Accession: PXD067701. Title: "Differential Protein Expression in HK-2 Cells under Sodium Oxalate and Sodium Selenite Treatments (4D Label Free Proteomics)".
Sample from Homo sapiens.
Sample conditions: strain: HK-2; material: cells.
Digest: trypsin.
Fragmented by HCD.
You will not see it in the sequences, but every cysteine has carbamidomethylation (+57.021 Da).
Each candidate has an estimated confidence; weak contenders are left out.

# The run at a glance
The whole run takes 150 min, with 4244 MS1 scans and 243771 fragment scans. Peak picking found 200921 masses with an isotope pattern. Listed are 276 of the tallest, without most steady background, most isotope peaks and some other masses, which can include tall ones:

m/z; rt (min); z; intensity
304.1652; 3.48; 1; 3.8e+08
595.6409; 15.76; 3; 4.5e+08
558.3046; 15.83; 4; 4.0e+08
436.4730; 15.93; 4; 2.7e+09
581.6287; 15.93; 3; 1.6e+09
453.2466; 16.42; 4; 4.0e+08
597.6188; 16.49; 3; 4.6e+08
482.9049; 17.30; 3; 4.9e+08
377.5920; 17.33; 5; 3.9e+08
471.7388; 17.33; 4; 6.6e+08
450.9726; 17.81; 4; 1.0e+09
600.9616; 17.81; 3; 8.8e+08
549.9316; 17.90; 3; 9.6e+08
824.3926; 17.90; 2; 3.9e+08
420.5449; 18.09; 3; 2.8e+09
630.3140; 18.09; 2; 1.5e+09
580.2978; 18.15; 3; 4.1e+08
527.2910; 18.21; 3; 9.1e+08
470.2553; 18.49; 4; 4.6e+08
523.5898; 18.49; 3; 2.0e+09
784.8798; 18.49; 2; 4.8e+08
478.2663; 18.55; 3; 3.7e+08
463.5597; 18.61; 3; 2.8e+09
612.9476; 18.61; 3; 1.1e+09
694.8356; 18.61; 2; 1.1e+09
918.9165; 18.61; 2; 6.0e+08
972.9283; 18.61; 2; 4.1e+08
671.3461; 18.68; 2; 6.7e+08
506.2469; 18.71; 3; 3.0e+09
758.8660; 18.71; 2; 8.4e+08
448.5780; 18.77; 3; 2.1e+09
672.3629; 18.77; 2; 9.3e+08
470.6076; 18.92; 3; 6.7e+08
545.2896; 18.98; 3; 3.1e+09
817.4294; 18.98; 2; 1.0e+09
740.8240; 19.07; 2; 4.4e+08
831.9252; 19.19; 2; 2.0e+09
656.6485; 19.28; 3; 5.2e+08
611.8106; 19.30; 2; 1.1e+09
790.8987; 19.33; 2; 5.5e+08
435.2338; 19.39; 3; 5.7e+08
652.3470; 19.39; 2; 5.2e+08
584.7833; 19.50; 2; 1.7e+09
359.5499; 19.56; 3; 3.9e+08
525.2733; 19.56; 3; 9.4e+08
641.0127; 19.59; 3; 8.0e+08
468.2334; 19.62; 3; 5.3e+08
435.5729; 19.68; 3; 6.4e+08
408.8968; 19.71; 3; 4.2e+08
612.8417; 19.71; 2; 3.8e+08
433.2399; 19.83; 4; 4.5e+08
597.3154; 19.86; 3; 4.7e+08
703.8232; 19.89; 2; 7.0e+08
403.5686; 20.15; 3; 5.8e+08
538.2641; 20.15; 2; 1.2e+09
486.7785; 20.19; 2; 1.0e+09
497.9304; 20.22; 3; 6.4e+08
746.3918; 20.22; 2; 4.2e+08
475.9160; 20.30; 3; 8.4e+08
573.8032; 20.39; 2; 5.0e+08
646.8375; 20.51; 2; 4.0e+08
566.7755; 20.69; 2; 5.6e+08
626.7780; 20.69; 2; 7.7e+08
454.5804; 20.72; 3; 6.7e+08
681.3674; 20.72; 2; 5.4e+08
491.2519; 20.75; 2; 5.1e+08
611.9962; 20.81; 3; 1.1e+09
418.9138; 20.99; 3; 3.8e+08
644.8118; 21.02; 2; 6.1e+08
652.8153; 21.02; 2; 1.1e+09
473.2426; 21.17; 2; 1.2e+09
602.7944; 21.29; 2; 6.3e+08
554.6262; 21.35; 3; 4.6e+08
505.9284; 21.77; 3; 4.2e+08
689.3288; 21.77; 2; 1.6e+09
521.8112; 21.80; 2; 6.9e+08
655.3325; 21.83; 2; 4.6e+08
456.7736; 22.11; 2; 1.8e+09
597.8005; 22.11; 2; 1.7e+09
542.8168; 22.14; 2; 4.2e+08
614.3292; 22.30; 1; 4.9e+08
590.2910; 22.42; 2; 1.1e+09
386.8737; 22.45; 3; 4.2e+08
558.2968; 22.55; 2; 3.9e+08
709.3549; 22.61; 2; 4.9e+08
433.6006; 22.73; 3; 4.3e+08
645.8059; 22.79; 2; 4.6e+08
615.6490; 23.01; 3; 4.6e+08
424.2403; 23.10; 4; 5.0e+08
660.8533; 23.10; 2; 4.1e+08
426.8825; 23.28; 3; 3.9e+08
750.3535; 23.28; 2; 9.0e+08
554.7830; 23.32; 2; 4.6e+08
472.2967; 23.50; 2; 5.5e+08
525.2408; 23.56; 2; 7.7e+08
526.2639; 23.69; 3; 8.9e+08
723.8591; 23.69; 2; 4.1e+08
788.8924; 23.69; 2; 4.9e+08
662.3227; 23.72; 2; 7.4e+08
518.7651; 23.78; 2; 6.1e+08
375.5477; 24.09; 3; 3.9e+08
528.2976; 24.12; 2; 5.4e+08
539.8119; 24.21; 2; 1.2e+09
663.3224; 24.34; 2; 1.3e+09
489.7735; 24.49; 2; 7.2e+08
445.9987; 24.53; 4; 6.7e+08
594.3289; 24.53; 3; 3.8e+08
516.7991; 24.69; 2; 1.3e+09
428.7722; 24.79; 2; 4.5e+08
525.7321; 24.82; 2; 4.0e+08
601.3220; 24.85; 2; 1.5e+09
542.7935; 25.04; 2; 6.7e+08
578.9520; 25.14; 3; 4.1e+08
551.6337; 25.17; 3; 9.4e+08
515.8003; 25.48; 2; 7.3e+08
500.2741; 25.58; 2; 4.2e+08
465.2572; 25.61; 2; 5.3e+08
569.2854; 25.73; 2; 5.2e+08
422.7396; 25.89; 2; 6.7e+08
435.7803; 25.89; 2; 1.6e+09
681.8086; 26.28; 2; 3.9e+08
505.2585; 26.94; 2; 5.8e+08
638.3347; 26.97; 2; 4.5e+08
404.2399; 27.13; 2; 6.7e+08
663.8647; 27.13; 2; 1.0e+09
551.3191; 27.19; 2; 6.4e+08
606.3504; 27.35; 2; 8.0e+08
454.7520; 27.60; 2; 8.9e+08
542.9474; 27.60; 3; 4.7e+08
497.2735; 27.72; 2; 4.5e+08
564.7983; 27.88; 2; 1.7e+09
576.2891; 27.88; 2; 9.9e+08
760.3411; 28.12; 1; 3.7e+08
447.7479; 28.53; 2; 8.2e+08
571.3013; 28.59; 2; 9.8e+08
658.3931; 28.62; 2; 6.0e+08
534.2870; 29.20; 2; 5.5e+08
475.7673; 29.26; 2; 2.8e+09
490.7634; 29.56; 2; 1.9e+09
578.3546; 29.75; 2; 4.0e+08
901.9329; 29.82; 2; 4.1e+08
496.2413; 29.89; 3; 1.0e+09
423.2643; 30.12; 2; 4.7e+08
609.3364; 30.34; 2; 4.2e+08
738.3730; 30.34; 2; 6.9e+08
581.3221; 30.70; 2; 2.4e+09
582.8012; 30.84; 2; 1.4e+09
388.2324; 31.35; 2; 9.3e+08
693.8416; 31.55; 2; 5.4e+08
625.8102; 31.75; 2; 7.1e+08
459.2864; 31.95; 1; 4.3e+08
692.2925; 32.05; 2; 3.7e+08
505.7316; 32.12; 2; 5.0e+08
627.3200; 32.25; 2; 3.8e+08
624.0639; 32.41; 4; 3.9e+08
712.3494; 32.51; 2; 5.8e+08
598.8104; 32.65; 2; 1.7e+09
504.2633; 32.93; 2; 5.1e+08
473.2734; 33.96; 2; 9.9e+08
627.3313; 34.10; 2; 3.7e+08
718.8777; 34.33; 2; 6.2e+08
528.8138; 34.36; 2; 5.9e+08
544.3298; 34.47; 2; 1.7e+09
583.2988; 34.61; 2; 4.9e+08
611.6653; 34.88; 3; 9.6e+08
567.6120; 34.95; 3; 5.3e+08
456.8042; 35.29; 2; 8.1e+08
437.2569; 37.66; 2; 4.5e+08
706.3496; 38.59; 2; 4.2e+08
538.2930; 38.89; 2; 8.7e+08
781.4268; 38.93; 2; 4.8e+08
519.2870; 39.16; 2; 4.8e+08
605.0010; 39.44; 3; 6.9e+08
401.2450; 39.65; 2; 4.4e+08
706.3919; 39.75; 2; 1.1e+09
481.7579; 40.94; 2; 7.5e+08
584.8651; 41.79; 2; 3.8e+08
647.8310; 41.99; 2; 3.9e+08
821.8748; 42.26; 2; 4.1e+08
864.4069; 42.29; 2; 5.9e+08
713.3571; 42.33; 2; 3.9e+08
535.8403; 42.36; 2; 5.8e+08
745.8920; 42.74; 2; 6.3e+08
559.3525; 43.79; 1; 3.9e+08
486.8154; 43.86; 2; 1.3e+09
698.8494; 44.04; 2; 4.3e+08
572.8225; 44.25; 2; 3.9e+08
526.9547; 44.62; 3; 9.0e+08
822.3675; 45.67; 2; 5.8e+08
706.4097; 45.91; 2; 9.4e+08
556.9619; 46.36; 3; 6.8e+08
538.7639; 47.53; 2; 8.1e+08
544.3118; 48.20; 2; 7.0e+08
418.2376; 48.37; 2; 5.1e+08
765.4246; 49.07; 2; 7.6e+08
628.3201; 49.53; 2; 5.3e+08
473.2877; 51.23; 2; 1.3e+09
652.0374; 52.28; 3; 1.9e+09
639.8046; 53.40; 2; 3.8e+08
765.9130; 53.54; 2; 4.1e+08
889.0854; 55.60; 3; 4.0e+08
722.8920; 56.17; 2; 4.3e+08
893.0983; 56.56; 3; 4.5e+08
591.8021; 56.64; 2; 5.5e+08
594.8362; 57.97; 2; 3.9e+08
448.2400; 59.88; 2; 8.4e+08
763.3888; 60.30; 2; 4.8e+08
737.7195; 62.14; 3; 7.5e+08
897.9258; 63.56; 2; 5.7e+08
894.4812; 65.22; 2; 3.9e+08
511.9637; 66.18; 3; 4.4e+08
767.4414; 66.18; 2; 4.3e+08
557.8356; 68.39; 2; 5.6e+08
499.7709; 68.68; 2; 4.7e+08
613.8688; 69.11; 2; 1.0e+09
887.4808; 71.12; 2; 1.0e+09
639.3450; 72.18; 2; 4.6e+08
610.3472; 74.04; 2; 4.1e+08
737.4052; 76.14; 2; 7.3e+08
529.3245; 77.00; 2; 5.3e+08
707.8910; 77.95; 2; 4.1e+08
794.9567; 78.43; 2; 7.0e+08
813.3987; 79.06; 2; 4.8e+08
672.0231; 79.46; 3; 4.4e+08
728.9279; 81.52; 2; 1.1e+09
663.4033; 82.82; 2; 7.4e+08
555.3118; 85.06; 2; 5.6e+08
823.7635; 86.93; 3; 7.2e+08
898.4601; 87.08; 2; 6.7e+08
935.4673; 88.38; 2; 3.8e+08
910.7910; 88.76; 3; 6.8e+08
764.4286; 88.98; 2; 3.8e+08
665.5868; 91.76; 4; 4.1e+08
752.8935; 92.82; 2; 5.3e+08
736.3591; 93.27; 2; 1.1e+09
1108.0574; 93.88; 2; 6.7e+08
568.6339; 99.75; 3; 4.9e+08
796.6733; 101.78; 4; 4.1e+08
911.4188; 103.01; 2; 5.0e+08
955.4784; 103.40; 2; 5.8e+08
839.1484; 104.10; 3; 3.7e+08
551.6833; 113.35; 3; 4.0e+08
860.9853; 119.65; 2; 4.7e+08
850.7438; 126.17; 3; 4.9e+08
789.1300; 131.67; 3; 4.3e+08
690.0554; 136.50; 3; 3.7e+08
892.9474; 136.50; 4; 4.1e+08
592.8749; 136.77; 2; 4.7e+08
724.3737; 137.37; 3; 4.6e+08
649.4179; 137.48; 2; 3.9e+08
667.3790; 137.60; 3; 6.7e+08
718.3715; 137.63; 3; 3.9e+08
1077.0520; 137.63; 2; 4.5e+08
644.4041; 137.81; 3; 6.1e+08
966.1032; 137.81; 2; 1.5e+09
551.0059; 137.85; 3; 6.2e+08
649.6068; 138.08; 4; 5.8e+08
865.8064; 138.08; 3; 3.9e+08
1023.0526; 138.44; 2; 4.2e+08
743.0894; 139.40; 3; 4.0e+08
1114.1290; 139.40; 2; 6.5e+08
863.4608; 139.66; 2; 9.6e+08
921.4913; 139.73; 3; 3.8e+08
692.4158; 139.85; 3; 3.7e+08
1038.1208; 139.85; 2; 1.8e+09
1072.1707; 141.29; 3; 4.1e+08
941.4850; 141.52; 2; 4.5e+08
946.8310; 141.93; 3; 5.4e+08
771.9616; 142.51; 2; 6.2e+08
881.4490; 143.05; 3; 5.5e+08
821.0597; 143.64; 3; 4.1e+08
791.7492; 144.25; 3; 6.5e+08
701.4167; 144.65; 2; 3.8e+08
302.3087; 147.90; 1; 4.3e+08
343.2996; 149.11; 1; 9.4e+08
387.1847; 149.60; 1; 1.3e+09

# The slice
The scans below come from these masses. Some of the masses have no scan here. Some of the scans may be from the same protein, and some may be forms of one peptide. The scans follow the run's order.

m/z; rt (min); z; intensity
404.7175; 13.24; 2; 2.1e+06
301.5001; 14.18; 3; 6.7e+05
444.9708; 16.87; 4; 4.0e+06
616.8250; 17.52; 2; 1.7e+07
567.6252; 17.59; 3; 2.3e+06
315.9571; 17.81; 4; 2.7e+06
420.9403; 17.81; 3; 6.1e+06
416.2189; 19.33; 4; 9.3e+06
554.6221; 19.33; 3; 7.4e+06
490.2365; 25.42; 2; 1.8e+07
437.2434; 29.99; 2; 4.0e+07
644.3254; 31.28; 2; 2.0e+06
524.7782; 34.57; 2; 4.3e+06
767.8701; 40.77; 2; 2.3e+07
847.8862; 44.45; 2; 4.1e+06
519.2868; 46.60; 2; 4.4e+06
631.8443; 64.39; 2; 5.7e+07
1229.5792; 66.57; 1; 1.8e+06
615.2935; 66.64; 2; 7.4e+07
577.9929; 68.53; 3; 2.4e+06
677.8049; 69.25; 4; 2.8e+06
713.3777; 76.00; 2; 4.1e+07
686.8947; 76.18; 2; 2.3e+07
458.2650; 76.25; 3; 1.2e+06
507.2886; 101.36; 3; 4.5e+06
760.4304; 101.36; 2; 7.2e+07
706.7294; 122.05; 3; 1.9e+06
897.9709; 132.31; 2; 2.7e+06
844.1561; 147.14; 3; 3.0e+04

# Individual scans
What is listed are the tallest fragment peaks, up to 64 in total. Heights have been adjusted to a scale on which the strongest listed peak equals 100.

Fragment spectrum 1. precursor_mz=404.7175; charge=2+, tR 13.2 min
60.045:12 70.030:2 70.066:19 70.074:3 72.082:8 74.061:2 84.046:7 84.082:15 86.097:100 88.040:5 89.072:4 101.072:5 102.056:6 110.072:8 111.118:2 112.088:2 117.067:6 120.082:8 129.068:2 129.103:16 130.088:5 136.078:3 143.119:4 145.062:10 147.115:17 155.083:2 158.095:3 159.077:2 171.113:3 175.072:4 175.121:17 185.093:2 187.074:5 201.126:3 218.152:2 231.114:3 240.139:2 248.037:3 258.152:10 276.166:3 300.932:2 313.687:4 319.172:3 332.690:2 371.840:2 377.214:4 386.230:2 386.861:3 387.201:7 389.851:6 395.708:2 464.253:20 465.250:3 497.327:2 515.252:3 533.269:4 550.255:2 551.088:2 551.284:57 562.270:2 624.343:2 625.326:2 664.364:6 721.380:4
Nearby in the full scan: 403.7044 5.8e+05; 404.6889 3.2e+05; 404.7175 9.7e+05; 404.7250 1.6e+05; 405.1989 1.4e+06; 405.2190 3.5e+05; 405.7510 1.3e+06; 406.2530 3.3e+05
Assigned peaks:
| m/z | ion |
|---|---|
| 175.12 | y1 +R |
| 276.17 | y2 +T |
| 377.21 | y3 +T |
| 464.25 | y4 +S |
| 551.28 | y5 +S |
| 664.36 | y6 +L |
| 332.69 | y6^2 |
| 721.38 | y7 +G |
| 145.06 | b2 +SG |
| 158.10 | y1-17 |
| 258.15 | y2-18 |
| 533.27 | y5-18 |
| 240.14 | b3-18 |
| 515.25 | b6-18 |
| 60.05 | a1 |
| 117.07 | a2 |
| 395.71 | precursor-18^2 |
| 143.12 | GL-28 internal |
| 171.11 | GL internal |
| 175.07 | SS internal |
| 201.13 | LS internal |
| 74.06 | T immonium |
| 86.10 | L/I immonium |
| 112.09 | R-17 immonium |
Candidates:
  SGLSSTTR	0.99
Protein: Scaffold attachment factor B1 (SAFB, Q15424) (or a close relative)

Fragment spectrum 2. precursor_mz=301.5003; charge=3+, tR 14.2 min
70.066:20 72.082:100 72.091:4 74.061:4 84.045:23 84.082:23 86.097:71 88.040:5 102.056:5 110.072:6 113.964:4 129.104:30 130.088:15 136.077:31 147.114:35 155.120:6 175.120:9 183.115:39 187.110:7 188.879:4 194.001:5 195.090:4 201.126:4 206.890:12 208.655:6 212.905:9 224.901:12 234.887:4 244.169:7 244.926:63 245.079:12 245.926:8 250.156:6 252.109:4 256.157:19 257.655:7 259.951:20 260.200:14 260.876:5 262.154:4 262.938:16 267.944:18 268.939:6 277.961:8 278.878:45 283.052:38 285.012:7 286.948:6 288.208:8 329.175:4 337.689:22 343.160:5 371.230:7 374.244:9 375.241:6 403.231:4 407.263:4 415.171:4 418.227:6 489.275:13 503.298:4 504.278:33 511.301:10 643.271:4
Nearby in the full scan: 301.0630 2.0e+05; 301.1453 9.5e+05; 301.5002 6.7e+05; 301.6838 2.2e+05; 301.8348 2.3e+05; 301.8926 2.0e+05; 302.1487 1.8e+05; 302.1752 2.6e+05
Assigned peaks:
| m/z | ion |
|---|---|
| 147.11 | y1 +K |
| 74.06 | y1^2 |
| 260.20 | y2 +L |
| 374.24 | y3 +N |
| 511.30 | y4 +H |
| 256.16 | y4^2 |
| 337.69 | y5^2 +Y |
| 129.10 | y1-18 |
| 130.09 | y1-17 |
| 329.18 | y5-17^2 |
| 102.06 | a1 |
| 201.13 | a2 |
| 72.08 | V immonium |
| 84.05 | E-18 immonium |
| 84.08 | K-17 immonium |
| 86.10 | L/I immonium |
| 110.07 | H immonium |
| 136.08 | Y immonium |
Candidates:
  EVYHNLK	0.95
Protein: Alpha-enolase (ENO1, P06733)

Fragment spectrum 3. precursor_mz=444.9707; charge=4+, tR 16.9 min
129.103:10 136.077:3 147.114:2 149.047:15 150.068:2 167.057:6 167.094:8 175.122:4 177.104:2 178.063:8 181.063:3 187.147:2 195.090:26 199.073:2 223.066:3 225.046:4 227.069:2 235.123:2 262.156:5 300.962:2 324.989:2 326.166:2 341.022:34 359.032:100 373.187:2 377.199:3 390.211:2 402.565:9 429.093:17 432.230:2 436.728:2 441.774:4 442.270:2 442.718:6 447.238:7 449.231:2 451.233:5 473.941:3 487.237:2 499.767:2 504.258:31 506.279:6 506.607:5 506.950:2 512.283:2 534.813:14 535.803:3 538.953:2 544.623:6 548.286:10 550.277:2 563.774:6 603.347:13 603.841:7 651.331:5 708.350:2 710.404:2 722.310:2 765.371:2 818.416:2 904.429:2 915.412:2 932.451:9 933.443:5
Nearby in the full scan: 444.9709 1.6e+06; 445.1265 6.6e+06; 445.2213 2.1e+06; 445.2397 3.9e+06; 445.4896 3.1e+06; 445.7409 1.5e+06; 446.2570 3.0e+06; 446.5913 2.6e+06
Assigned peaks:
| m/z | ion |
|---|---|
| 175.12 | y1 +R |
| 262.16 | y2 +S |
| 390.21 | y3 +Q |
| 447.24 | y4 +G |
| 504.26 | y5 +G |
| 651.33 | y6 +F |
| 326.17 | y6^2 |
| 708.35 | y7 +G |
| 765.37 | y8 +G |
| 195.09 | b2 +GH |
| 377.20 | b8^2 |
| 442.72 | b9^2 +M |
| 563.77 | b12^2 +QGG |
| 373.19 | y3-17 |
| 487.24 | y5-17 |
| 167.09 | a2 |
Candidates:
  GHPIPHGGMQGGFGGQSR	0.99
Protein: Scaffold attachment factor B1 (SAFB, Q15424)

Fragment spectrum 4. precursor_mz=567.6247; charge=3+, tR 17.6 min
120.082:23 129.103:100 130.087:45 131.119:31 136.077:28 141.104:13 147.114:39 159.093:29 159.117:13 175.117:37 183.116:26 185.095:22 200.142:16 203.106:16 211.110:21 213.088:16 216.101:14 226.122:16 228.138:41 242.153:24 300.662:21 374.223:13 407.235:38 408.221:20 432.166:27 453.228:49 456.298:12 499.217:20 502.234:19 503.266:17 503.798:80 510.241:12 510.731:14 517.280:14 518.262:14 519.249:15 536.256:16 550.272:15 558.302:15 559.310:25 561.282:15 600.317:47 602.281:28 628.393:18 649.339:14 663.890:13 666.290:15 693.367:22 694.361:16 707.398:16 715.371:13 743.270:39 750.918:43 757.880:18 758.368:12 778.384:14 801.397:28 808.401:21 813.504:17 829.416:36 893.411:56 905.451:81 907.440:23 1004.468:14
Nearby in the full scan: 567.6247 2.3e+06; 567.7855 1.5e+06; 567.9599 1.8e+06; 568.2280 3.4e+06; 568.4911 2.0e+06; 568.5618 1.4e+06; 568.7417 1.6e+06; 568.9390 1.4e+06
Assigned peaks:
| m/z | ion |
|---|---|
| 147.11 | y1 +K |
| 602.28 | y5 |
| 715.37 | y6 +L |
| 757.88 | y14^2 |
| 801.40 | y15^2 +S |
| 129.10 | y1-18 |
| 130.09 | y1-17 |
| 226.12 | b3-18 |
| 159.12 | a2 |
Candidates:
  VSGAVEGKEELPDENK	0.85
Protein: Caveolae-associated protein 2 (CAVIN2, O95810)

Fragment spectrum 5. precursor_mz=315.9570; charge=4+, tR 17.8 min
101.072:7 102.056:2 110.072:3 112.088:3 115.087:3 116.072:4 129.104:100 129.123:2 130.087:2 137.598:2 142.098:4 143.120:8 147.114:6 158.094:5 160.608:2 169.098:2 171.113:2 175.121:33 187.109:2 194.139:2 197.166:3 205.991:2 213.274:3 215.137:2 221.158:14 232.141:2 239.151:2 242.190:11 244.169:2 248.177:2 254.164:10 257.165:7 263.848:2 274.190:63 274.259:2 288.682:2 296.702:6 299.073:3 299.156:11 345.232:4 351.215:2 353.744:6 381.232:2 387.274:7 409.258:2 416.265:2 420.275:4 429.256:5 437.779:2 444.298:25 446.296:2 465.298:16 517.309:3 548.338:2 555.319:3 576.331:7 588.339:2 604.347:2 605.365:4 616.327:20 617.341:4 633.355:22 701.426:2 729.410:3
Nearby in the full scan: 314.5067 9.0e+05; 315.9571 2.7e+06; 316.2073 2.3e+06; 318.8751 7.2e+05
Assigned peaks:
| m/z | ion |
|---|---|
| 175.12 | y1 +R |
| 274.19 | y2 +V |
| 137.60 | y2^2 |
| 387.27 | y3 +L |
| 194.14 | y3^2 |
| 444.30 | y4 +G |
| 242.19 | b2 +LK |
| 248.18 | b4^2 +PR |
| 296.70 | b5^2 +P |
| 345.23 | b6^2 +P |
| 409.26 | b7^2 +Q |
| 437.78 | b8^2 +G |
| 158.09 | y1-17 |
| 257.17 | y2-17 |
| 429.26 | b8-17^2 |
| 351.22 | PRP internal |
| 576.33 | PRPPQ internal |
| 633.36 | PRPPQG internal |
| 101.07 | Q immonium |
| 112.09 | R-17 immonium |
Candidates:
  LKPRPPQGLVR	0.99
Protein: Mannosyl-oligosaccharide glucosidase (MOGS, Q13724)

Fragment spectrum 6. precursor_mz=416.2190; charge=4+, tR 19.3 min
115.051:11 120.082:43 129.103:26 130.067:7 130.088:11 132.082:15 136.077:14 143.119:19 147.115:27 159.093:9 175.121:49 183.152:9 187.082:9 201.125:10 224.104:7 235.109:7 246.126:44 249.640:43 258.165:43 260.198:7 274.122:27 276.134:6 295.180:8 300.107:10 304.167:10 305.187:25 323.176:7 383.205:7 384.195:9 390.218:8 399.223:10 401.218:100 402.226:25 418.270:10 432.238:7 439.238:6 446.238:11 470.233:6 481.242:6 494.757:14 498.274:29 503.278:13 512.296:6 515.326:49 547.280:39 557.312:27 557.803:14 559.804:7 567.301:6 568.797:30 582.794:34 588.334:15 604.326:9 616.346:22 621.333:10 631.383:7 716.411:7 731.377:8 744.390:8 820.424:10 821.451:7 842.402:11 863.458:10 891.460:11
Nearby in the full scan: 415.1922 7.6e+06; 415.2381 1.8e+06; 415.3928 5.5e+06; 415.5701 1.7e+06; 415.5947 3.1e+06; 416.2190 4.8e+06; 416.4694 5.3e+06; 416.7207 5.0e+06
Assigned peaks:
| m/z | ion |
|---|---|
| 175.12 | y1 +R |
| 304.17 | y2 +E |
| 401.22 | y3 +P |
| 498.27 | y4 +P |
| 249.64 | y4^2 |
| 820.42 | y8 |
| 557.31 | y10^2 +HR |
| 621.33 | y11^2 +Q |
| 274.12 | b2 +SW |
| 842.40 | b6 |
| 470.23 | b7^2 +P |
| 547.28 | b9^2 +PG |
| 582.79 | b10^2 +A |
| 383.21 | y3-18 |
| 384.20 | y3-17 |
| 481.24 | y4-17 |
| 246.13 | a2 |
| 276.13 | FQ internal |
| 323.18 | PPGA internal |
| 120.08 | F immonium |
| 159.09 | W immonium |
Candidates:
  SWFQHRPPGAPPER	0.99
Protein: Mannosyl-oligosaccharide glucosidase (MOGS, Q13724)

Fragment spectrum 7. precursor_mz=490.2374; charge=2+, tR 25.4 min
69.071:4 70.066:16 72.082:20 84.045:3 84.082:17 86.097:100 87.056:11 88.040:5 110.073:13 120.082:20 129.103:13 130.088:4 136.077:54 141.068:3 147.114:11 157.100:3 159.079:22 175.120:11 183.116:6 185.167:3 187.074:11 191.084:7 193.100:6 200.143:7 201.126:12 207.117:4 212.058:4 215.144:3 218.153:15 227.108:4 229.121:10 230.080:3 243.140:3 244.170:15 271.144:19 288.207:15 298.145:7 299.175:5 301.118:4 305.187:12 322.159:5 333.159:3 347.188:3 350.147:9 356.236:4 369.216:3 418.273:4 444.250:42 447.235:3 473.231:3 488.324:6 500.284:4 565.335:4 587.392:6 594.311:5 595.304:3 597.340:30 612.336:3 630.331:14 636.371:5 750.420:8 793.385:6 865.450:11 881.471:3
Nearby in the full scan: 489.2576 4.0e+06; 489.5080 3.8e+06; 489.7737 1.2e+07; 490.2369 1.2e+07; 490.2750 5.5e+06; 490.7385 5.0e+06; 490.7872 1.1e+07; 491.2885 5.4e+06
Assigned peaks:
| m/z | ion |
|---|---|
| 147.11 | y1 +K |
| 218.15 | y2 +A |
| 444.25 | y4 +PE |
| 630.33 | y5 +W |
| 793.39 | y6 +Y |
| 187.07 | b2 +DA |
| 129.10 | y1-18 |
| 130.09 | y1-17 |
| 200.14 | y2-18 |
| 201.13 | y2-17 |
| 88.04 | a1 |
| 159.08 | a2 |
| 298.15 | PEA internal |
| 70.07 | P immonium |
| 84.05 | E-18 immonium |
| 84.08 | K-17 immonium |
| 136.08 | Y immonium |
Candidates:
  DAYWPEAK	0.99
Protein: Scaffold attachment factor B1 (SAFB, Q15424)

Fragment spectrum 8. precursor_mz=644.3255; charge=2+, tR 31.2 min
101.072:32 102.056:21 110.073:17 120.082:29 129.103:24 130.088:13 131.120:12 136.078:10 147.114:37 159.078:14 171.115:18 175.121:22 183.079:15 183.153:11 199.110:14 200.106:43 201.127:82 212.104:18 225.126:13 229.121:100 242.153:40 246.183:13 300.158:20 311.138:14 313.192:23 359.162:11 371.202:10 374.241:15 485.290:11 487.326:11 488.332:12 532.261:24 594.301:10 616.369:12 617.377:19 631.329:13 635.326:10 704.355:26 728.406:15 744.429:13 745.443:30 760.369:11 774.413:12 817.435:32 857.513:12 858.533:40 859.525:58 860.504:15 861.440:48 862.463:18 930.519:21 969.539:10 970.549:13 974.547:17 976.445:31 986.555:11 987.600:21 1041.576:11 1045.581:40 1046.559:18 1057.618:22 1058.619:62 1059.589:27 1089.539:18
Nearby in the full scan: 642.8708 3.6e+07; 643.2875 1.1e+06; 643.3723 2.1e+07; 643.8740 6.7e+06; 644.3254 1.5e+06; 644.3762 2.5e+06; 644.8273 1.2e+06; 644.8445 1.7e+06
Assigned peaks:
| m/z | ion |
|---|---|
| 175.12 | y1 +R |
| 532.26 | y4 +PME |
| 631.33 | y5 +V |
| 760.37 | y6 +E |
| 976.45 | y8 +DT |
| 1089.54 | y9 +L |
| 199.11 | b2 +TP |
| 171.12 | a2 |
| 635.33 | precursor-18^2 |
| 102.06 | E immonium |
Candidates:
  TPLDTEVPMER	0.90
Protein: Pyruvate carboxylase, mitochondrial (PC, P11498)

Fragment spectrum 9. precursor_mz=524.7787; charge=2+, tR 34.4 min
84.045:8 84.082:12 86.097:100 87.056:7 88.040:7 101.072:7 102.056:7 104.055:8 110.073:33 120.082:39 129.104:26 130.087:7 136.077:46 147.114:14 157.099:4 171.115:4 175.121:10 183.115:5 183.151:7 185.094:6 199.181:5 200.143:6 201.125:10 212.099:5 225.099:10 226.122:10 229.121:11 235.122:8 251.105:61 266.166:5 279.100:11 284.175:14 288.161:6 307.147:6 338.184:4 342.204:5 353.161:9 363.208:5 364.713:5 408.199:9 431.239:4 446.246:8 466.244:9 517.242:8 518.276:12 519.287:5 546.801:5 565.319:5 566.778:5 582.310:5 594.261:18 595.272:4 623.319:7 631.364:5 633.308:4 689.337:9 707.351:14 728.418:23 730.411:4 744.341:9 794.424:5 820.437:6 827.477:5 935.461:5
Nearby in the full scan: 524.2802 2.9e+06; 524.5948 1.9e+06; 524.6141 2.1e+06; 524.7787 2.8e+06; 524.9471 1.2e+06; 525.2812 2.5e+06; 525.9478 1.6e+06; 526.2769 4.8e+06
Assigned peaks:
| m/z | ion |
|---|---|
| 147.11 | y1 +K |
| 307.15 | y2 +C |
| 408.20 | y3 +T |
| 594.26 | y5 +GE |
| 707.35 | y6 +L |
| 820.44 | y7 +I |
| 935.46 | y8 +D |
| 229.12 | b2 +LD |
| 342.20 | b3 +I |
| 129.10 | y1-18 |
| 130.09 | y1-17 |
| 689.34 | y6-18 |
| 201.13 | a2 |
| 84.05 | E-18 immonium |
| 84.08 | K-17 immonium |
| 86.10 | L/I immonium |
| 88.04 | D immonium |
| 102.06 | E immonium |
Candidates:
  LDILGETCK	0.99
Protein: Scaffold attachment factor B1 (SAFB, Q15424) (or a close relative)

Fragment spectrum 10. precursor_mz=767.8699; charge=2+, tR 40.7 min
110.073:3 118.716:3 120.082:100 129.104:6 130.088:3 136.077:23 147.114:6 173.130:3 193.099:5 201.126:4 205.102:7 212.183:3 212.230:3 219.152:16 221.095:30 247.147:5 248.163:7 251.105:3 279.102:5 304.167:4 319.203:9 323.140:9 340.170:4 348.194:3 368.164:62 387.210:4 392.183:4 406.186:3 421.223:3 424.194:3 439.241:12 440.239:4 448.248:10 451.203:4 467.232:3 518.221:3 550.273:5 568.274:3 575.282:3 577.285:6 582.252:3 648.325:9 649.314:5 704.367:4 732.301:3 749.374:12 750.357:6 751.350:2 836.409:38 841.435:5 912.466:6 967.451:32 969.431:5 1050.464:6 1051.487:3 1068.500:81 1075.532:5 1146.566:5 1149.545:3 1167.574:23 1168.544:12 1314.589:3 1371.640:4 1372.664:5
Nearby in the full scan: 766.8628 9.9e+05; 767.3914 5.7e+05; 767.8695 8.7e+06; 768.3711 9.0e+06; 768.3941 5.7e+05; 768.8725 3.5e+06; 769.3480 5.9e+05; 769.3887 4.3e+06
Assigned peaks:
| m/z | ion |
|---|---|
| 147.11 | y1 +K |
| 248.16 | y2 +T |
| 319.20 | y3 +A |
| 448.25 | y4 +E |
| 577.29 | y5 +E |
| 648.33 | y6 +A |
| 749.37 | y7 +T |
| 836.41 | y8 +S |
| 967.45 | y9 +M |
| 1068.50 | y10 +T |
| 1167.57 | y11 +V |
| 1371.64 | y13 +GF |
| 221.10 | b2 +YG |
| 368.16 | b3 +F |
| 467.23 | b4 +V |
| 568.27 | b5 +T |
| 129.10 | y1-18 |
| 130.09 | y1-17 |
| 1051.49 | y10-17 |
| 1149.55 | y11-18 |
| 575.28 | y11-18^2 |
| 649.31 | y12-17^2 |
| 550.27 | b5-18 |
| 193.10 | a2 |
| 340.17 | a3 |
| 439.24 | a4 |
| 173.13 | VT-28 internal |
| 201.13 | VT internal |
| 219.15 | FV-28 internal |
| 247.15 | FV internal |
| 304.17 | GFV internal |
| 348.19 | FVT internal |
| 120.08 | F immonium |
| 136.08 | Y immonium |
Candidates:
  YGFVTMSTAEEATK	0.99
Protein: Scaffold attachment factor B1 (SAFB, Q15424)

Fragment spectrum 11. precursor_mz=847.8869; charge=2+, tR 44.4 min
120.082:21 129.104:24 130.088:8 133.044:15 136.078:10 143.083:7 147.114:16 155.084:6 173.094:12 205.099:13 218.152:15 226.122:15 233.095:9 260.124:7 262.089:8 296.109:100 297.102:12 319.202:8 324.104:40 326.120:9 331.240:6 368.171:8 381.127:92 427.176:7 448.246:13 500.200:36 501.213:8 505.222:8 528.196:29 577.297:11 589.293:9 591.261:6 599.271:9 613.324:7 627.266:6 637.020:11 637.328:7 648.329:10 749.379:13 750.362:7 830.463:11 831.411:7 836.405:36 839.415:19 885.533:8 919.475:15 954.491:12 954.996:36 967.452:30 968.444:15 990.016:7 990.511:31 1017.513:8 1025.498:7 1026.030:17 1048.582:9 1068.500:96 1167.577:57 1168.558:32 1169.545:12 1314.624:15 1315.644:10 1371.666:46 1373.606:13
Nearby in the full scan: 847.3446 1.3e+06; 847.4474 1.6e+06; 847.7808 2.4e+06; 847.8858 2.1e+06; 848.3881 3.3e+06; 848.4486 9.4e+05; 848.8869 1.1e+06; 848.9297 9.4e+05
Compared with scan 10, this peptide measures about 160.03 Da heavier. Shared peaks include that scan's y5, y6, y7, y8, y9, y10, y11 and y13. Shifted by that mass: that scan's b2 to 381.13 (b3 here), b3 to 528.20 (b4 here), b4 to 627.27 (b5 here).
Assigned peaks:
| m/z | ion |
|---|---|
| 147.11 | y1 +K |
| 319.20 | y3 +AT |
| 448.25 | y4 +E |
| 577.30 | y5 +E |
| 648.33 | y6 +A |
| 749.38 | y7 +T |
| 836.41 | y8 +S |
| 967.45 | y9 +M |
| 1068.50 | y10 +T |
| 1167.58 | y11 +V |
| 1314.62 | y12 +F |
| 1371.67 | y13 +G |
| 324.10 | b2 +CY |
| 381.13 | b3 +G |
| 528.20 | b4 +F |
| 627.27 | b5 +V |
| 129.10 | y1-18 |
| 130.09 | y1-17 |
| 133.04 | a1 |
| 296.11 | a2 |
| 500.20 | a4 |
| 599.27 | a5 |
| 155.08 | TA-18 internal |
| 173.09 | TA internal |
| 205.10 | GF internal |
| 120.08 | F immonium |
| 136.08 | Y immonium |
Candidates:
  CYGFVTMSTAEEATK	0.98
Protein: Scaffold attachment factor B1 (SAFB, Q15424)

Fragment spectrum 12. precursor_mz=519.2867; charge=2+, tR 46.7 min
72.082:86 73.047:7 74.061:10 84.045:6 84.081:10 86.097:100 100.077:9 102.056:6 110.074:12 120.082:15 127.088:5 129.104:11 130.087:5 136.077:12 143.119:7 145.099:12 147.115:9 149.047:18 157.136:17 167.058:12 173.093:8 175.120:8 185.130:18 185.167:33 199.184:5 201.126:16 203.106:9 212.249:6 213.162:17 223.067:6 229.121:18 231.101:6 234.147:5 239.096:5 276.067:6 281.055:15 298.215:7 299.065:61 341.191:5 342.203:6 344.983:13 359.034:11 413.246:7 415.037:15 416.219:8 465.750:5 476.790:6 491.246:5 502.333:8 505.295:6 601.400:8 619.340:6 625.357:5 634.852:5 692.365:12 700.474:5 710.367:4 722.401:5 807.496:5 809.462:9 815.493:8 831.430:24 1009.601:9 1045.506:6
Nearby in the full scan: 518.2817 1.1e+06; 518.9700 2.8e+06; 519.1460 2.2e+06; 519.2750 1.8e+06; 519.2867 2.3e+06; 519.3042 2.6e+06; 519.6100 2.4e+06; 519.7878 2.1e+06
Assigned peaks:
| m/z | ion |
|---|---|
| 147.12 | y1 +K |
| 234.15 | y2 +S |
| 710.37 | y6 |
| 229.12 | b2 +VE |
| 130.09 | y1-17 |
| 692.37 | y6-18 |
| 201.13 | a2 |
| 72.08 | V immonium |
| 74.06 | T immonium |
| 84.05 | E-18 immonium |
| 84.08 | K-17 immonium |
| 86.10 | L/I immonium |
| 102.06 | E immonium |
| 120.08 | F immonium |
Candidates:
  VEVDLFTSK	0.45
Protein: Alpha-enolase (ENO1, P06733), if the peptide is right

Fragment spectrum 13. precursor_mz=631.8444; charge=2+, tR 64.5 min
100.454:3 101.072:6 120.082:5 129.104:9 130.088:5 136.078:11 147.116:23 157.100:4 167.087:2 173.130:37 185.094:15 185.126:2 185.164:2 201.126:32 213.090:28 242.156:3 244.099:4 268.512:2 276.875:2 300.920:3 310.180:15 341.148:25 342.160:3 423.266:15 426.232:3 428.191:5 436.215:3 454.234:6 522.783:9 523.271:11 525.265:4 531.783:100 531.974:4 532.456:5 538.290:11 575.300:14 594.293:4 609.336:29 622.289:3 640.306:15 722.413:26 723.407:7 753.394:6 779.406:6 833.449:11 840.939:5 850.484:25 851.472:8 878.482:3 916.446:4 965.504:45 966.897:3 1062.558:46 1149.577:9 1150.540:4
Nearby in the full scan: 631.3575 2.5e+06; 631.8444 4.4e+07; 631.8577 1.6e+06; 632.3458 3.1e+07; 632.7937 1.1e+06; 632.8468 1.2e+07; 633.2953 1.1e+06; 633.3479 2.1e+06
Assigned peaks:
| m/z | ion |
|---|---|
| 147.12 | y1 +K |
| 310.18 | y2 +Y |
| 423.27 | y3 +L |
| 538.29 | y4 +D |
| 609.34 | y5 +A |
| 722.41 | y6 +L |
| 850.48 | y7 +Q |
| 965.50 | y8 +D |
| 1062.56 | y9 +P |
| 531.78 | y9^2 |
| 1149.58 | y10 +S |
| 575.30 | y10^2 |
| 201.13 | b2 +IS |
| 129.10 | y1-18 |
| 130.09 | y1-17 |
| 833.45 | y7-17 |
| 522.78 | y9-18^2 |
| 523.27 | y9-17^2 |
| 173.13 | a2 |
| 157.10 | SP-28 internal |
| 185.09 | SP internal |
| 213.09 | PD internal |
| 341.15 | PDQ internal |
| 454.23 | PDQL internal |
| 101.07 | Q immonium |
| 136.08 | Y immonium |
Candidates:
  ISPDQLADLYK	0.99
Protein: Alpha-enolase (ENO1, P06733)

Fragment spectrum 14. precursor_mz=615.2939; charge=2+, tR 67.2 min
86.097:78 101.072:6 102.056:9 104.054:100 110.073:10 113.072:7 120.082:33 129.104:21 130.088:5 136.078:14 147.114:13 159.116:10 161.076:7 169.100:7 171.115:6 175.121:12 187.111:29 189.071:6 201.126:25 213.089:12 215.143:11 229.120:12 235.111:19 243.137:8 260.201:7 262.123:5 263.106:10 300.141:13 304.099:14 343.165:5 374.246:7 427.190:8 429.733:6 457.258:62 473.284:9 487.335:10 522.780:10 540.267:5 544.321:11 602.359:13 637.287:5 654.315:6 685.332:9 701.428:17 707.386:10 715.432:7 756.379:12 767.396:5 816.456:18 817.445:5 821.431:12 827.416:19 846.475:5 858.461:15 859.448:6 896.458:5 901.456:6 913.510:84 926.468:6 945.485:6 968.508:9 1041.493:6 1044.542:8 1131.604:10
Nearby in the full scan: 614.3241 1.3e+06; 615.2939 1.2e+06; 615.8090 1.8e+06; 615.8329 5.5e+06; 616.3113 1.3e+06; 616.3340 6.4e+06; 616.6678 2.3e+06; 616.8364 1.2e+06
Assigned peaks:
| m/z | ion |
|---|---|
| 175.12 | y1 +R |
| 685.33 | y5 |
| 343.17 | y5^2 |
| 756.38 | y6 +A |
| 827.42 | y7 +A |
| 926.47 | y8 +V |
| 1041.49 | y9 +D |
| 189.07 | b2 +GM |
| 304.10 | b3 +D |
| 161.08 | a2 |
| 102.06 | E immonium |
| 104.05 | M immonium |
| 120.08 | F immonium |
Candidates:
  GMDVAASEFFR	0.85
Protein: Alpha-enolase (ENO1, P06733)

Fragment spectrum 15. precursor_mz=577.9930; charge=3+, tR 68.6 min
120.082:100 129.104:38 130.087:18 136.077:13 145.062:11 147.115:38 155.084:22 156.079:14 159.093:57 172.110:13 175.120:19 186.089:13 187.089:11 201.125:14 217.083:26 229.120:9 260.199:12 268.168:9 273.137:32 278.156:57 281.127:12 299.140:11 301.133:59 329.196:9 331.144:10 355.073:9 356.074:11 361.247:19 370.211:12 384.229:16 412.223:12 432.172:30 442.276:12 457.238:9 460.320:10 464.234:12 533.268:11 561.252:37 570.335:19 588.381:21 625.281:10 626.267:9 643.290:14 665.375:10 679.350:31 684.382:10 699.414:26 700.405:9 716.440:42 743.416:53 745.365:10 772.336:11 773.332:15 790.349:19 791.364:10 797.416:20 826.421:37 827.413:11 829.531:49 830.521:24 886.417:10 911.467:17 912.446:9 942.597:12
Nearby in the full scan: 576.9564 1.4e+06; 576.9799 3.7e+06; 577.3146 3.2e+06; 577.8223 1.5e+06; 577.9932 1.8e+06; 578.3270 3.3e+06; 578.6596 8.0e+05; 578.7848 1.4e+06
Assigned peaks:
| m/z | ion |
|---|---|
| 147.12 | y1 +K |
| 260.20 | y2 +L |
| 361.25 | y3 +T |
| 460.32 | y4 +V |
| 588.38 | y5 +Q |
| 716.44 | y6 +Q |
| 829.53 | y7 +I |
| 942.60 | y8 +L |
| 145.06 | b2 +SG |
| 643.29 | b7 |
| 790.35 | b8 +F |
| 129.10 | y1-18 |
| 130.09 | y1-17 |
| 699.41 | y6-17 |
| 625.28 | b7-18 |
| 626.27 | b7-17 |
| 772.34 | b8-18 |
| 773.33 | b8-17 |
| 886.42 | b9-17 |
| 370.21 | IQQ internal |
| 120.08 | F immonium |
Candidates:
  SGQGQGQFLIQQVTLK	0.99
Protein: Mannosyl-oligosaccharide glucosidase (MOGS, Q13724)

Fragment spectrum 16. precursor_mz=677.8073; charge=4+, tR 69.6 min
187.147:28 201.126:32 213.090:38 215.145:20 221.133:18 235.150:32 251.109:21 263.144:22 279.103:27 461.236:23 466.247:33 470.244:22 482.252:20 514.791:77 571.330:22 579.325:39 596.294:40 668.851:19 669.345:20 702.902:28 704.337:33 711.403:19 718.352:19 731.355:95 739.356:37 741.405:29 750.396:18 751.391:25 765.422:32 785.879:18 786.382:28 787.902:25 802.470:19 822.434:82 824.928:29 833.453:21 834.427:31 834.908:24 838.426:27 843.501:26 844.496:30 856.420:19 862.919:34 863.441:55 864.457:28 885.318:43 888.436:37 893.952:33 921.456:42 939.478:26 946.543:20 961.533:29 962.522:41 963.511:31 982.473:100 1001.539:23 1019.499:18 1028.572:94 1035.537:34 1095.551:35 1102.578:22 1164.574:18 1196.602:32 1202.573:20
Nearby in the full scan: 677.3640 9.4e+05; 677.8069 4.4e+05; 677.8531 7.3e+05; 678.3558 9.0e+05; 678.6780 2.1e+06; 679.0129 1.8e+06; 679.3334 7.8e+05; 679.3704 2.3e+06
Assigned peaks:
| m/z | ion |
|---|---|
| 466.25 | y4 |
| 579.33 | y5 +L |
| 888.44 | y8 +HDG |
| 704.34 | y12^2 |
| 885.32 | b8 |
Candidates:
  HTCEQGDGVGPYGWEFHDGLSFGR	0.60
Protein: Mannosyl-oligosaccharide glucosidase (MOGS, Q13724), if the peptide is right

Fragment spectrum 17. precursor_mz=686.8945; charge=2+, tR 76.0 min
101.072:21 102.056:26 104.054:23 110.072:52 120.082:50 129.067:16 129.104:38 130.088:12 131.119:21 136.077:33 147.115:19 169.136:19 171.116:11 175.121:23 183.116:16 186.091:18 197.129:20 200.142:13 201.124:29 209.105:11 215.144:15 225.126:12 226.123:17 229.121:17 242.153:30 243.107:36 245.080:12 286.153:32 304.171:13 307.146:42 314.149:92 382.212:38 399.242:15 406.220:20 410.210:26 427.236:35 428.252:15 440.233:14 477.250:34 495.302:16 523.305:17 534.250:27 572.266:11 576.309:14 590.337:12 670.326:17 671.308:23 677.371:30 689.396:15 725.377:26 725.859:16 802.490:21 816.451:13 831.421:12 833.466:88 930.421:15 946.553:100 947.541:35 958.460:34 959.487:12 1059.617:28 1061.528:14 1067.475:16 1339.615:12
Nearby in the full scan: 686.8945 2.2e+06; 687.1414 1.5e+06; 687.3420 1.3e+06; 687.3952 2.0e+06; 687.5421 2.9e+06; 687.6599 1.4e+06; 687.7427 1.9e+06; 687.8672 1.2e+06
Assigned peaks:
| m/z | ion |
|---|---|
| 147.12 | y1 +K |
| 307.15 | y2 +C |
| 406.22 | y3 +V |
| 477.25 | y4 +A |
| 590.34 | y5 +L |
| 677.37 | y6 +S |
| 833.47 | y8 +GV |
| 946.55 | y9 +L |
| 1059.62 | y10 +I |
| 129.07 | b2 +GA |
| 243.11 | b3 +N |
| 314.15 | b4 +A |
| 427.24 | b5 +I |
| 129.10 | y1-18 |
| 130.09 | y1-17 |
| 816.45 | y8-17 |
| 410.21 | b5-17 |
| 101.07 | a2 |
| 286.15 | a4 |
| 399.24 | a5 |
Candidates:
  GANAILGVSLAVCK	0.99
Protein: Alpha-enolase (ENO1, P06733) (or a close relative)

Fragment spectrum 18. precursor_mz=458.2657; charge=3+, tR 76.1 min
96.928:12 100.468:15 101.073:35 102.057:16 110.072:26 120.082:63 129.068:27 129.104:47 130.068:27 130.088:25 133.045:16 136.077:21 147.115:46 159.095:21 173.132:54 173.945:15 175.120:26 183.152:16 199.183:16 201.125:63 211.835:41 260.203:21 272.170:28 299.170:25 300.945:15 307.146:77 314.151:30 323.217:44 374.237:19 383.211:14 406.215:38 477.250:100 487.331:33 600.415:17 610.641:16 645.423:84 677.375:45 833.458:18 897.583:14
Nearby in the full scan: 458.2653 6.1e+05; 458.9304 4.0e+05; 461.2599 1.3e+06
Same neutral mass as scan 17, in a different charge state and at about the same time. Shared peaks include that scan's b2, b4, y1, y2, y3, y4, y6 and y8.
Assigned peaks:
| m/z | ion |
|---|---|
| 147.12 | y1 +K |
| 307.15 | y2 +C |
| 406.22 | y3 +V |
| 477.25 | y4 +A |
| 677.38 | y6 +SL |
| 833.46 | y8 +GV |
| 129.07 | b2 +GA |
| 314.15 | b4 +NA |
| 129.10 | y1-18 |
| 130.09 | y1-17 |
| 101.07 | a2 |
| 133.05 | C(cam) immonium |
Candidates:
  GANAILGVSLAVCK	0.99
Protein: Alpha-enolase (ENO1, P06733) (or a close relative)

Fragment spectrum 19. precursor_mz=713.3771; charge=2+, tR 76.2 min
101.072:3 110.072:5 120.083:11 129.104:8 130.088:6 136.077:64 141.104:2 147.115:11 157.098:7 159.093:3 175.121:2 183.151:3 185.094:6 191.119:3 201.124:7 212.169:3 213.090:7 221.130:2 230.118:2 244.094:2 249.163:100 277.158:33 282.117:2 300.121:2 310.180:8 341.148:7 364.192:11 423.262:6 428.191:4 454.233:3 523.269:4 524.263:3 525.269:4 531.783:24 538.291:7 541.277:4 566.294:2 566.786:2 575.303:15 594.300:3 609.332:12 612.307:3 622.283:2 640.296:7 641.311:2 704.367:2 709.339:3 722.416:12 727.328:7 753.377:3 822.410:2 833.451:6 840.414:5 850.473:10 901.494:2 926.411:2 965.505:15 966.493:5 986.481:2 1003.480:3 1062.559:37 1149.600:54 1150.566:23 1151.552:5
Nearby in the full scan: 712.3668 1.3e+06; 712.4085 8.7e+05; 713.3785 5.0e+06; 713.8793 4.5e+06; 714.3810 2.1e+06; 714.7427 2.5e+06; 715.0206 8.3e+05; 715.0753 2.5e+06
Against scan 13, the neutral mass is about 163.07 Da heavier. The peaks in common include scan 13's y5, y6, y7, y8, y9, y9^2, y10 and y10^2. Shifted by that mass: that scan's b2 to 364.19 (b3 here).
Assigned peaks:
| m/z | ion |
|---|---|
| 147.12 | y1 +K |
| 310.18 | y2 +Y |
| 423.26 | y3 +L |
| 538.29 | y4 +D |
| 609.33 | y5 +A |
| 722.42 | y6 +L |
| 850.47 | y7 +Q |
| 965.51 | y8 +D |
| 1062.56 | y9 +P |
| 531.78 | y9^2 |
| 1149.60 | y10 +S |
| 575.30 | y10^2 |
| 277.16 | b2 +YI |
| 364.19 | b3 +S |
| 1003.48 | b9 |
| 129.10 | y1-18 |
| 130.09 | y1-17 |
| 833.45 | y7-17 |
| 523.27 | y9-17^2 |
| 566.29 | y10-18^2 |
| 566.79 | y10-17^2 |
| 249.16 | a2 |
| 704.37 | precursor-18^2 |
| 157.10 | SP-28 internal |
| 185.09 | SP internal |
| 201.12 | IS internal |
| 213.09 | PD internal |
| 244.09 | DQ internal |
| 300.12 | SPD internal |
| 341.15 | PDQ internal |
| 454.23 | PDQL internal |
| 525.27 | PDQLA internal |
| 640.30 | PDQLAD internal |
| 101.07 | Q immonium |
| 136.08 | Y immonium |
Candidates:
  YISPDQLADLYK	0.99
Protein: Alpha-enolase (ENO1, P06733)

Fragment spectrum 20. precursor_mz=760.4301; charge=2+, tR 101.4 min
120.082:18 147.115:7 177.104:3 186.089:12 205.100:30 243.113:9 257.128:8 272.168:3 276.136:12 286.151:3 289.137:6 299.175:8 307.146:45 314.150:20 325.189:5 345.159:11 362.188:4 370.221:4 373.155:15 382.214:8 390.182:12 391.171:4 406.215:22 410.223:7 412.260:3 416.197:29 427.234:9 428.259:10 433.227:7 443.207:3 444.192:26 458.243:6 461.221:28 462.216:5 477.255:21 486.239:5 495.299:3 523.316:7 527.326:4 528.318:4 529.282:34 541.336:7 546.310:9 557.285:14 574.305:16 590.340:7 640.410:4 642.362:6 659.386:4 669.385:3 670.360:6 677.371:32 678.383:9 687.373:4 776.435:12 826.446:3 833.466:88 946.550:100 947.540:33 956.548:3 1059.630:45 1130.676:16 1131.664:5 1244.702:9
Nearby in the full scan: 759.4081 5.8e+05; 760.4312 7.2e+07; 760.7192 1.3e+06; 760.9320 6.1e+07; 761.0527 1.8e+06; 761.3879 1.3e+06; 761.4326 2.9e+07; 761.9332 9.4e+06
Against scan 18, this peptide measures about 147.07 Da heavier. The peaks in common include that scan's y1, y2, y3, y4, y6 and y8. Moved by the same mass: that scan's b2 to 276.14 (b3 here), b4 to 461.22 (b5 here).
Assigned peaks:
| m/z | ion |
|---|---|
| 147.12 | y1 +K |
| 307.15 | y2 +C |
| 406.22 | y3 +V |
| 477.26 | y4 +A |
| 590.34 | y5 +L |
| 677.37 | y6 +S |
| 776.44 | y7 +V |
| 833.47 | y8 +G |
| 946.55 | y9 +L |
| 1059.63 | y10 +I |
| 1130.68 | y11 +A |
| 1244.70 | y12 +N |
| 205.10 | b2 +FG |
| 276.14 | b3 +A |
| 390.18 | b4 +N |
| 461.22 | b5 +A |
| 574.31 | b6 +I |
| 289.14 | y2-18 |
| 678.38 | y14-17^2 |
| 373.16 | b4-17 |
| 443.21 | b5-18 |
| 444.19 | b5-17 |
| 557.29 | b6-17 |
| 669.39 | b7-18 |
| 670.36 | b7-17 |
| 826.45 | b9-17 |
| 177.10 | a2 |
| 362.19 | a4 |
| 433.23 | a5 |
| 546.31 | a6 |
| 186.09 | AN internal |
| 243.11 | GAN internal |
| 257.13 | ANA internal |
| 299.18 | NAI internal |
| 314.15 | GANA internal |
| 412.26 | NAIL internal |
| 120.08 | F immonium |
Candidates:
  FGANAILGVSLAVCK	0.99
Protein: Alpha-enolase (ENO1, P06733) (or a close relative)

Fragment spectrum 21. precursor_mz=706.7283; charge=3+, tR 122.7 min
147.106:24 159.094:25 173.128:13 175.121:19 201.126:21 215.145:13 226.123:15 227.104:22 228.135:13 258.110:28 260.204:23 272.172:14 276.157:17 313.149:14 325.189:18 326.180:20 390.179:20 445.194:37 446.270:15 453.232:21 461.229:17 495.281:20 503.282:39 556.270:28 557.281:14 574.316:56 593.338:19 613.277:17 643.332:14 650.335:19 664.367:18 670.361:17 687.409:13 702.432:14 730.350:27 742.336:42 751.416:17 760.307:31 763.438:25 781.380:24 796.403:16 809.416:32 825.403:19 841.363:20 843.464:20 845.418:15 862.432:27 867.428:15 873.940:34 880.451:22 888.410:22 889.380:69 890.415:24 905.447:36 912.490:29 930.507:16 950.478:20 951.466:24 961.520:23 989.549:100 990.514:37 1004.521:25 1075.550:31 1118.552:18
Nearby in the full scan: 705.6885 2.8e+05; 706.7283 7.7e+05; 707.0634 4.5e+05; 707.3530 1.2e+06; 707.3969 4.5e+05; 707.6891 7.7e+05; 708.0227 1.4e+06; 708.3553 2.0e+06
Assigned peaks:
| m/z | ion |
|---|---|
| 276.16 | y2 +EK |
| 503.28 | y5 +GAV |
| 574.32 | y6 +A |
| 905.45 | y8 +CK[+43.0058] |
| 453.23 | y8^2 |
| 1004.52 | y9 +V |
| 1075.55 | y10 +A |
| 390.18 | b4 |
| 843.46 | b9 |
| 930.51 | b10 +S |
| 888.41 | y8-17 |
| 557.28 | b6-17 |
| 670.36 | b7-17 |
| 912.49 | b10-18 |
| 228.14 | GAV internal |
Candidates:
  FGANAILGVSLAVCK[+43.0058]AGAVEK	0.40
Protein: Alpha-enolase (ENO1, P06733), if the peptide is right

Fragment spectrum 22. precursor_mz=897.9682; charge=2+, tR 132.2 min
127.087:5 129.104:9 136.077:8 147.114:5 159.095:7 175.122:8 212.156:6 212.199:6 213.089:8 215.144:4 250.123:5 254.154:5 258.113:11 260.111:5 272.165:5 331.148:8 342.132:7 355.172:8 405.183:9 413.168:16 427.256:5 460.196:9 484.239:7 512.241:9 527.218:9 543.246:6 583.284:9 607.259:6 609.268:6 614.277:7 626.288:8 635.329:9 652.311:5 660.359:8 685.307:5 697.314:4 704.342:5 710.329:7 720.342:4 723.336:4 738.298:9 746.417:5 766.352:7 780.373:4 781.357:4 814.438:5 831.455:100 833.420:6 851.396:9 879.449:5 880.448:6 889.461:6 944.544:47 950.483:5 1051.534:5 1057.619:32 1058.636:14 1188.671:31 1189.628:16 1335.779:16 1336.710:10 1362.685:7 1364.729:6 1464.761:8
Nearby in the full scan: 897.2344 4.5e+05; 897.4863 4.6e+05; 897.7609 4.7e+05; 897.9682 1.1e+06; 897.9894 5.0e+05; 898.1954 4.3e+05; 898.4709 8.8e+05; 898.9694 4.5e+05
Assigned peaks:
| m/z | ion |
|---|---|
| 175.12 | y1 +R |
| 635.33 | y6 |
| 831.46 | y8 +PV |
| 944.54 | y9 +L |
| 1057.62 | y10 +I |
| 1188.67 | y11 +M |
| 1464.76 | y13 +EF |
| 331.15 | b3 +AMQ |
| 460.20 | b4 +E |
| 607.26 | b5 +F |
| 738.30 | b6 +M |
| 851.40 | b7 +I |
| 814.44 | y8-17 |
| 889.46 | precursor-17^2 |
| 254.15 | PVG internal |
| 258.11 | QE internal |
| 260.11 | MQ internal |
| 405.18 | QEF internal |
Candidates:
  AMQEFMILPVGAANFR	0.90
Protein: Alpha-enolase (ENO1, P06733)

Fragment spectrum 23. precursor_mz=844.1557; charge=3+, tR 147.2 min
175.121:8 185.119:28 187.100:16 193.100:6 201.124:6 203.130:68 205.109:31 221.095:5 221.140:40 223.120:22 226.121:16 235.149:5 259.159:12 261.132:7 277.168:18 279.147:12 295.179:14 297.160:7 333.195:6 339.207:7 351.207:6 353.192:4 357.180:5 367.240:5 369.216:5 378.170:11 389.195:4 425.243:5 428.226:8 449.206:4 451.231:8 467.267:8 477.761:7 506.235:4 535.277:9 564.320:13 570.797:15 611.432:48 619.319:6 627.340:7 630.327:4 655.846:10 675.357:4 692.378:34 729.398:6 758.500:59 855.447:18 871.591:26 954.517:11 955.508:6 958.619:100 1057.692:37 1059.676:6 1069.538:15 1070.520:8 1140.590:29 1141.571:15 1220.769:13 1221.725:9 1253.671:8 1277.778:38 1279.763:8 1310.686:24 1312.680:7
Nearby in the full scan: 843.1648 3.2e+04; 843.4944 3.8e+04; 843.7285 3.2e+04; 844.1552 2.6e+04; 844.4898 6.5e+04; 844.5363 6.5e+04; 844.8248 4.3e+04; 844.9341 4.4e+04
Assigned peaks:
| m/z | ion |
|---|---|
| 175.12 | y1 +R |
| 611.43 | y5 |
| 758.50 | y6 +F |
| 871.59 | y7 +L |
| 958.62 | y8 +S |
| 1057.69 | y9 +V |
| 1220.77 | y10 +Y |
| 1277.78 | y11 +G |
| 226.12 | b2 +PQ |
| 451.23 | b4 +PQ |
| 564.32 | b5 +L |
| 692.38 | b6 +Q |
| 855.45 | b7 +Y |
| 954.52 | b8 +V |
| 1069.54 | b9 +D |
| 1140.59 | b10 +A |
| 1253.67 | b11 +L |
| 1310.69 | b12 +G |
| 675.36 | b6-17 |
| 295.18 | a3 |
| 193.10 | GY-28 internal |
| 221.10 | GY internal |
| 339.21 | PQL internal |
| 357.18 | DALG internal |
| 378.17 | YVD internal |
| 449.21 | YVDA internal |
| 467.27 | QPQL internal |
| 729.40 | PQLQYV internal |
Candidates:
  PQPQLQYVDALGYVSLFPLLLR	0.99
Protein: Mannosyl-oligosaccharide glucosidase (MOGS, Q13724)

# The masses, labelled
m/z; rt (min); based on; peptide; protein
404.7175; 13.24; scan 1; SGLSSTTR; SAFB (or a close relative)
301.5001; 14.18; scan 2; EVYHNLK; ENO1
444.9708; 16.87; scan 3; GHPIPHGGMQGGFGGQSR; SAFB
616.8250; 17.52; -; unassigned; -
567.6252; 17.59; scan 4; VSGAVEGKEELPDENK; CAVIN2
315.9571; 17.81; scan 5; LKPRPPQGLVR; MOGS
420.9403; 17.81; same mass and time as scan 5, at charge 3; LKPRPPQGLVR; MOGS
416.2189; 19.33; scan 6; SWFQHRPPGAPPER; MOGS
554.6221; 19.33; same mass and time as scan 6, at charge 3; SWFQHRPPGAPPER; MOGS
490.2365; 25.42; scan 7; DAYWPEAK; SAFB
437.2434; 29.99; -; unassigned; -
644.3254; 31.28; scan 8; TPLDTEVPMER; PC
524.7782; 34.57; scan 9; LDILGETCK; SAFB (or a close relative)
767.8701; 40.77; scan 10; YGFVTMSTAEEATK; SAFB
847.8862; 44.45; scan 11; CYGFVTMSTAEEATK; SAFB
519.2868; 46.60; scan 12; VEVDLFTSK (only a guess); ENO1, if the peptide is right
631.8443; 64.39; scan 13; ISPDQLADLYK; ENO1
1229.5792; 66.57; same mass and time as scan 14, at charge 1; GMDVAASEFFR; ENO1
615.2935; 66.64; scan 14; GMDVAASEFFR; ENO1
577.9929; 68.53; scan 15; SGQGQGQFLIQQVTLK; MOGS
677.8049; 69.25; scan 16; HTCEQGDGVGPYGWEFHDGLSFGR (uncertain); MOGS, if the peptide is right
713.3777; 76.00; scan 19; YISPDQLADLYK; ENO1
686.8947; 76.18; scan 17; GANAILGVSLAVCK; ENO1 (or a close relative)
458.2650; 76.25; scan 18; GANAILGVSLAVCK; ENO1 (or a close relative)
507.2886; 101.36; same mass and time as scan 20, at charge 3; FGANAILGVSLAVCK; ENO1 (or a close relative)
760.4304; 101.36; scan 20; FGANAILGVSLAVCK; ENO1 (or a close relative)
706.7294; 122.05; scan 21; FGANAILGVSLAVCK[+43.0058]AGAVEK (only a guess); ENO1, if the peptide is right
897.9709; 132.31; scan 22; AMQEFMILPVGAANFR; ENO1
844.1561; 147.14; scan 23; PQPQLQYVDALGYVSLFPLLLR; MOGS

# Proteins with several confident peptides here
- Scans 1, 3, 7, 9, 10 and 11: 6 peptides of Scaffold attachment factor B1 (SAFB, Q15424). These scans cover residues 218-226, 411-418, 448-462, 721-728 and 885-902 of its 915 residues. 2 of the peptides could also come from a close relative.
- Scans 2, 13, 14, 17, 18, 19, 20 and 22: 7 peptides of Alpha-enolase (ENO1, P06733). These scans cover residues 106-120, 164-179, 187-193, 243-253 and 270-281 of its 434 residues. 2 of the peptides could also come from a close relative. Scans 12 and 21 may belong here too.
- Scans 5, 6, 15 and 23: 4 peptides of Mannosyl-oligosaccharide glucosidase (MOGS, Q13724). These scans cover residues 283-296, 312-327, 664-674 and 679-700 of its 837 residues. Scan 16 may belong here too.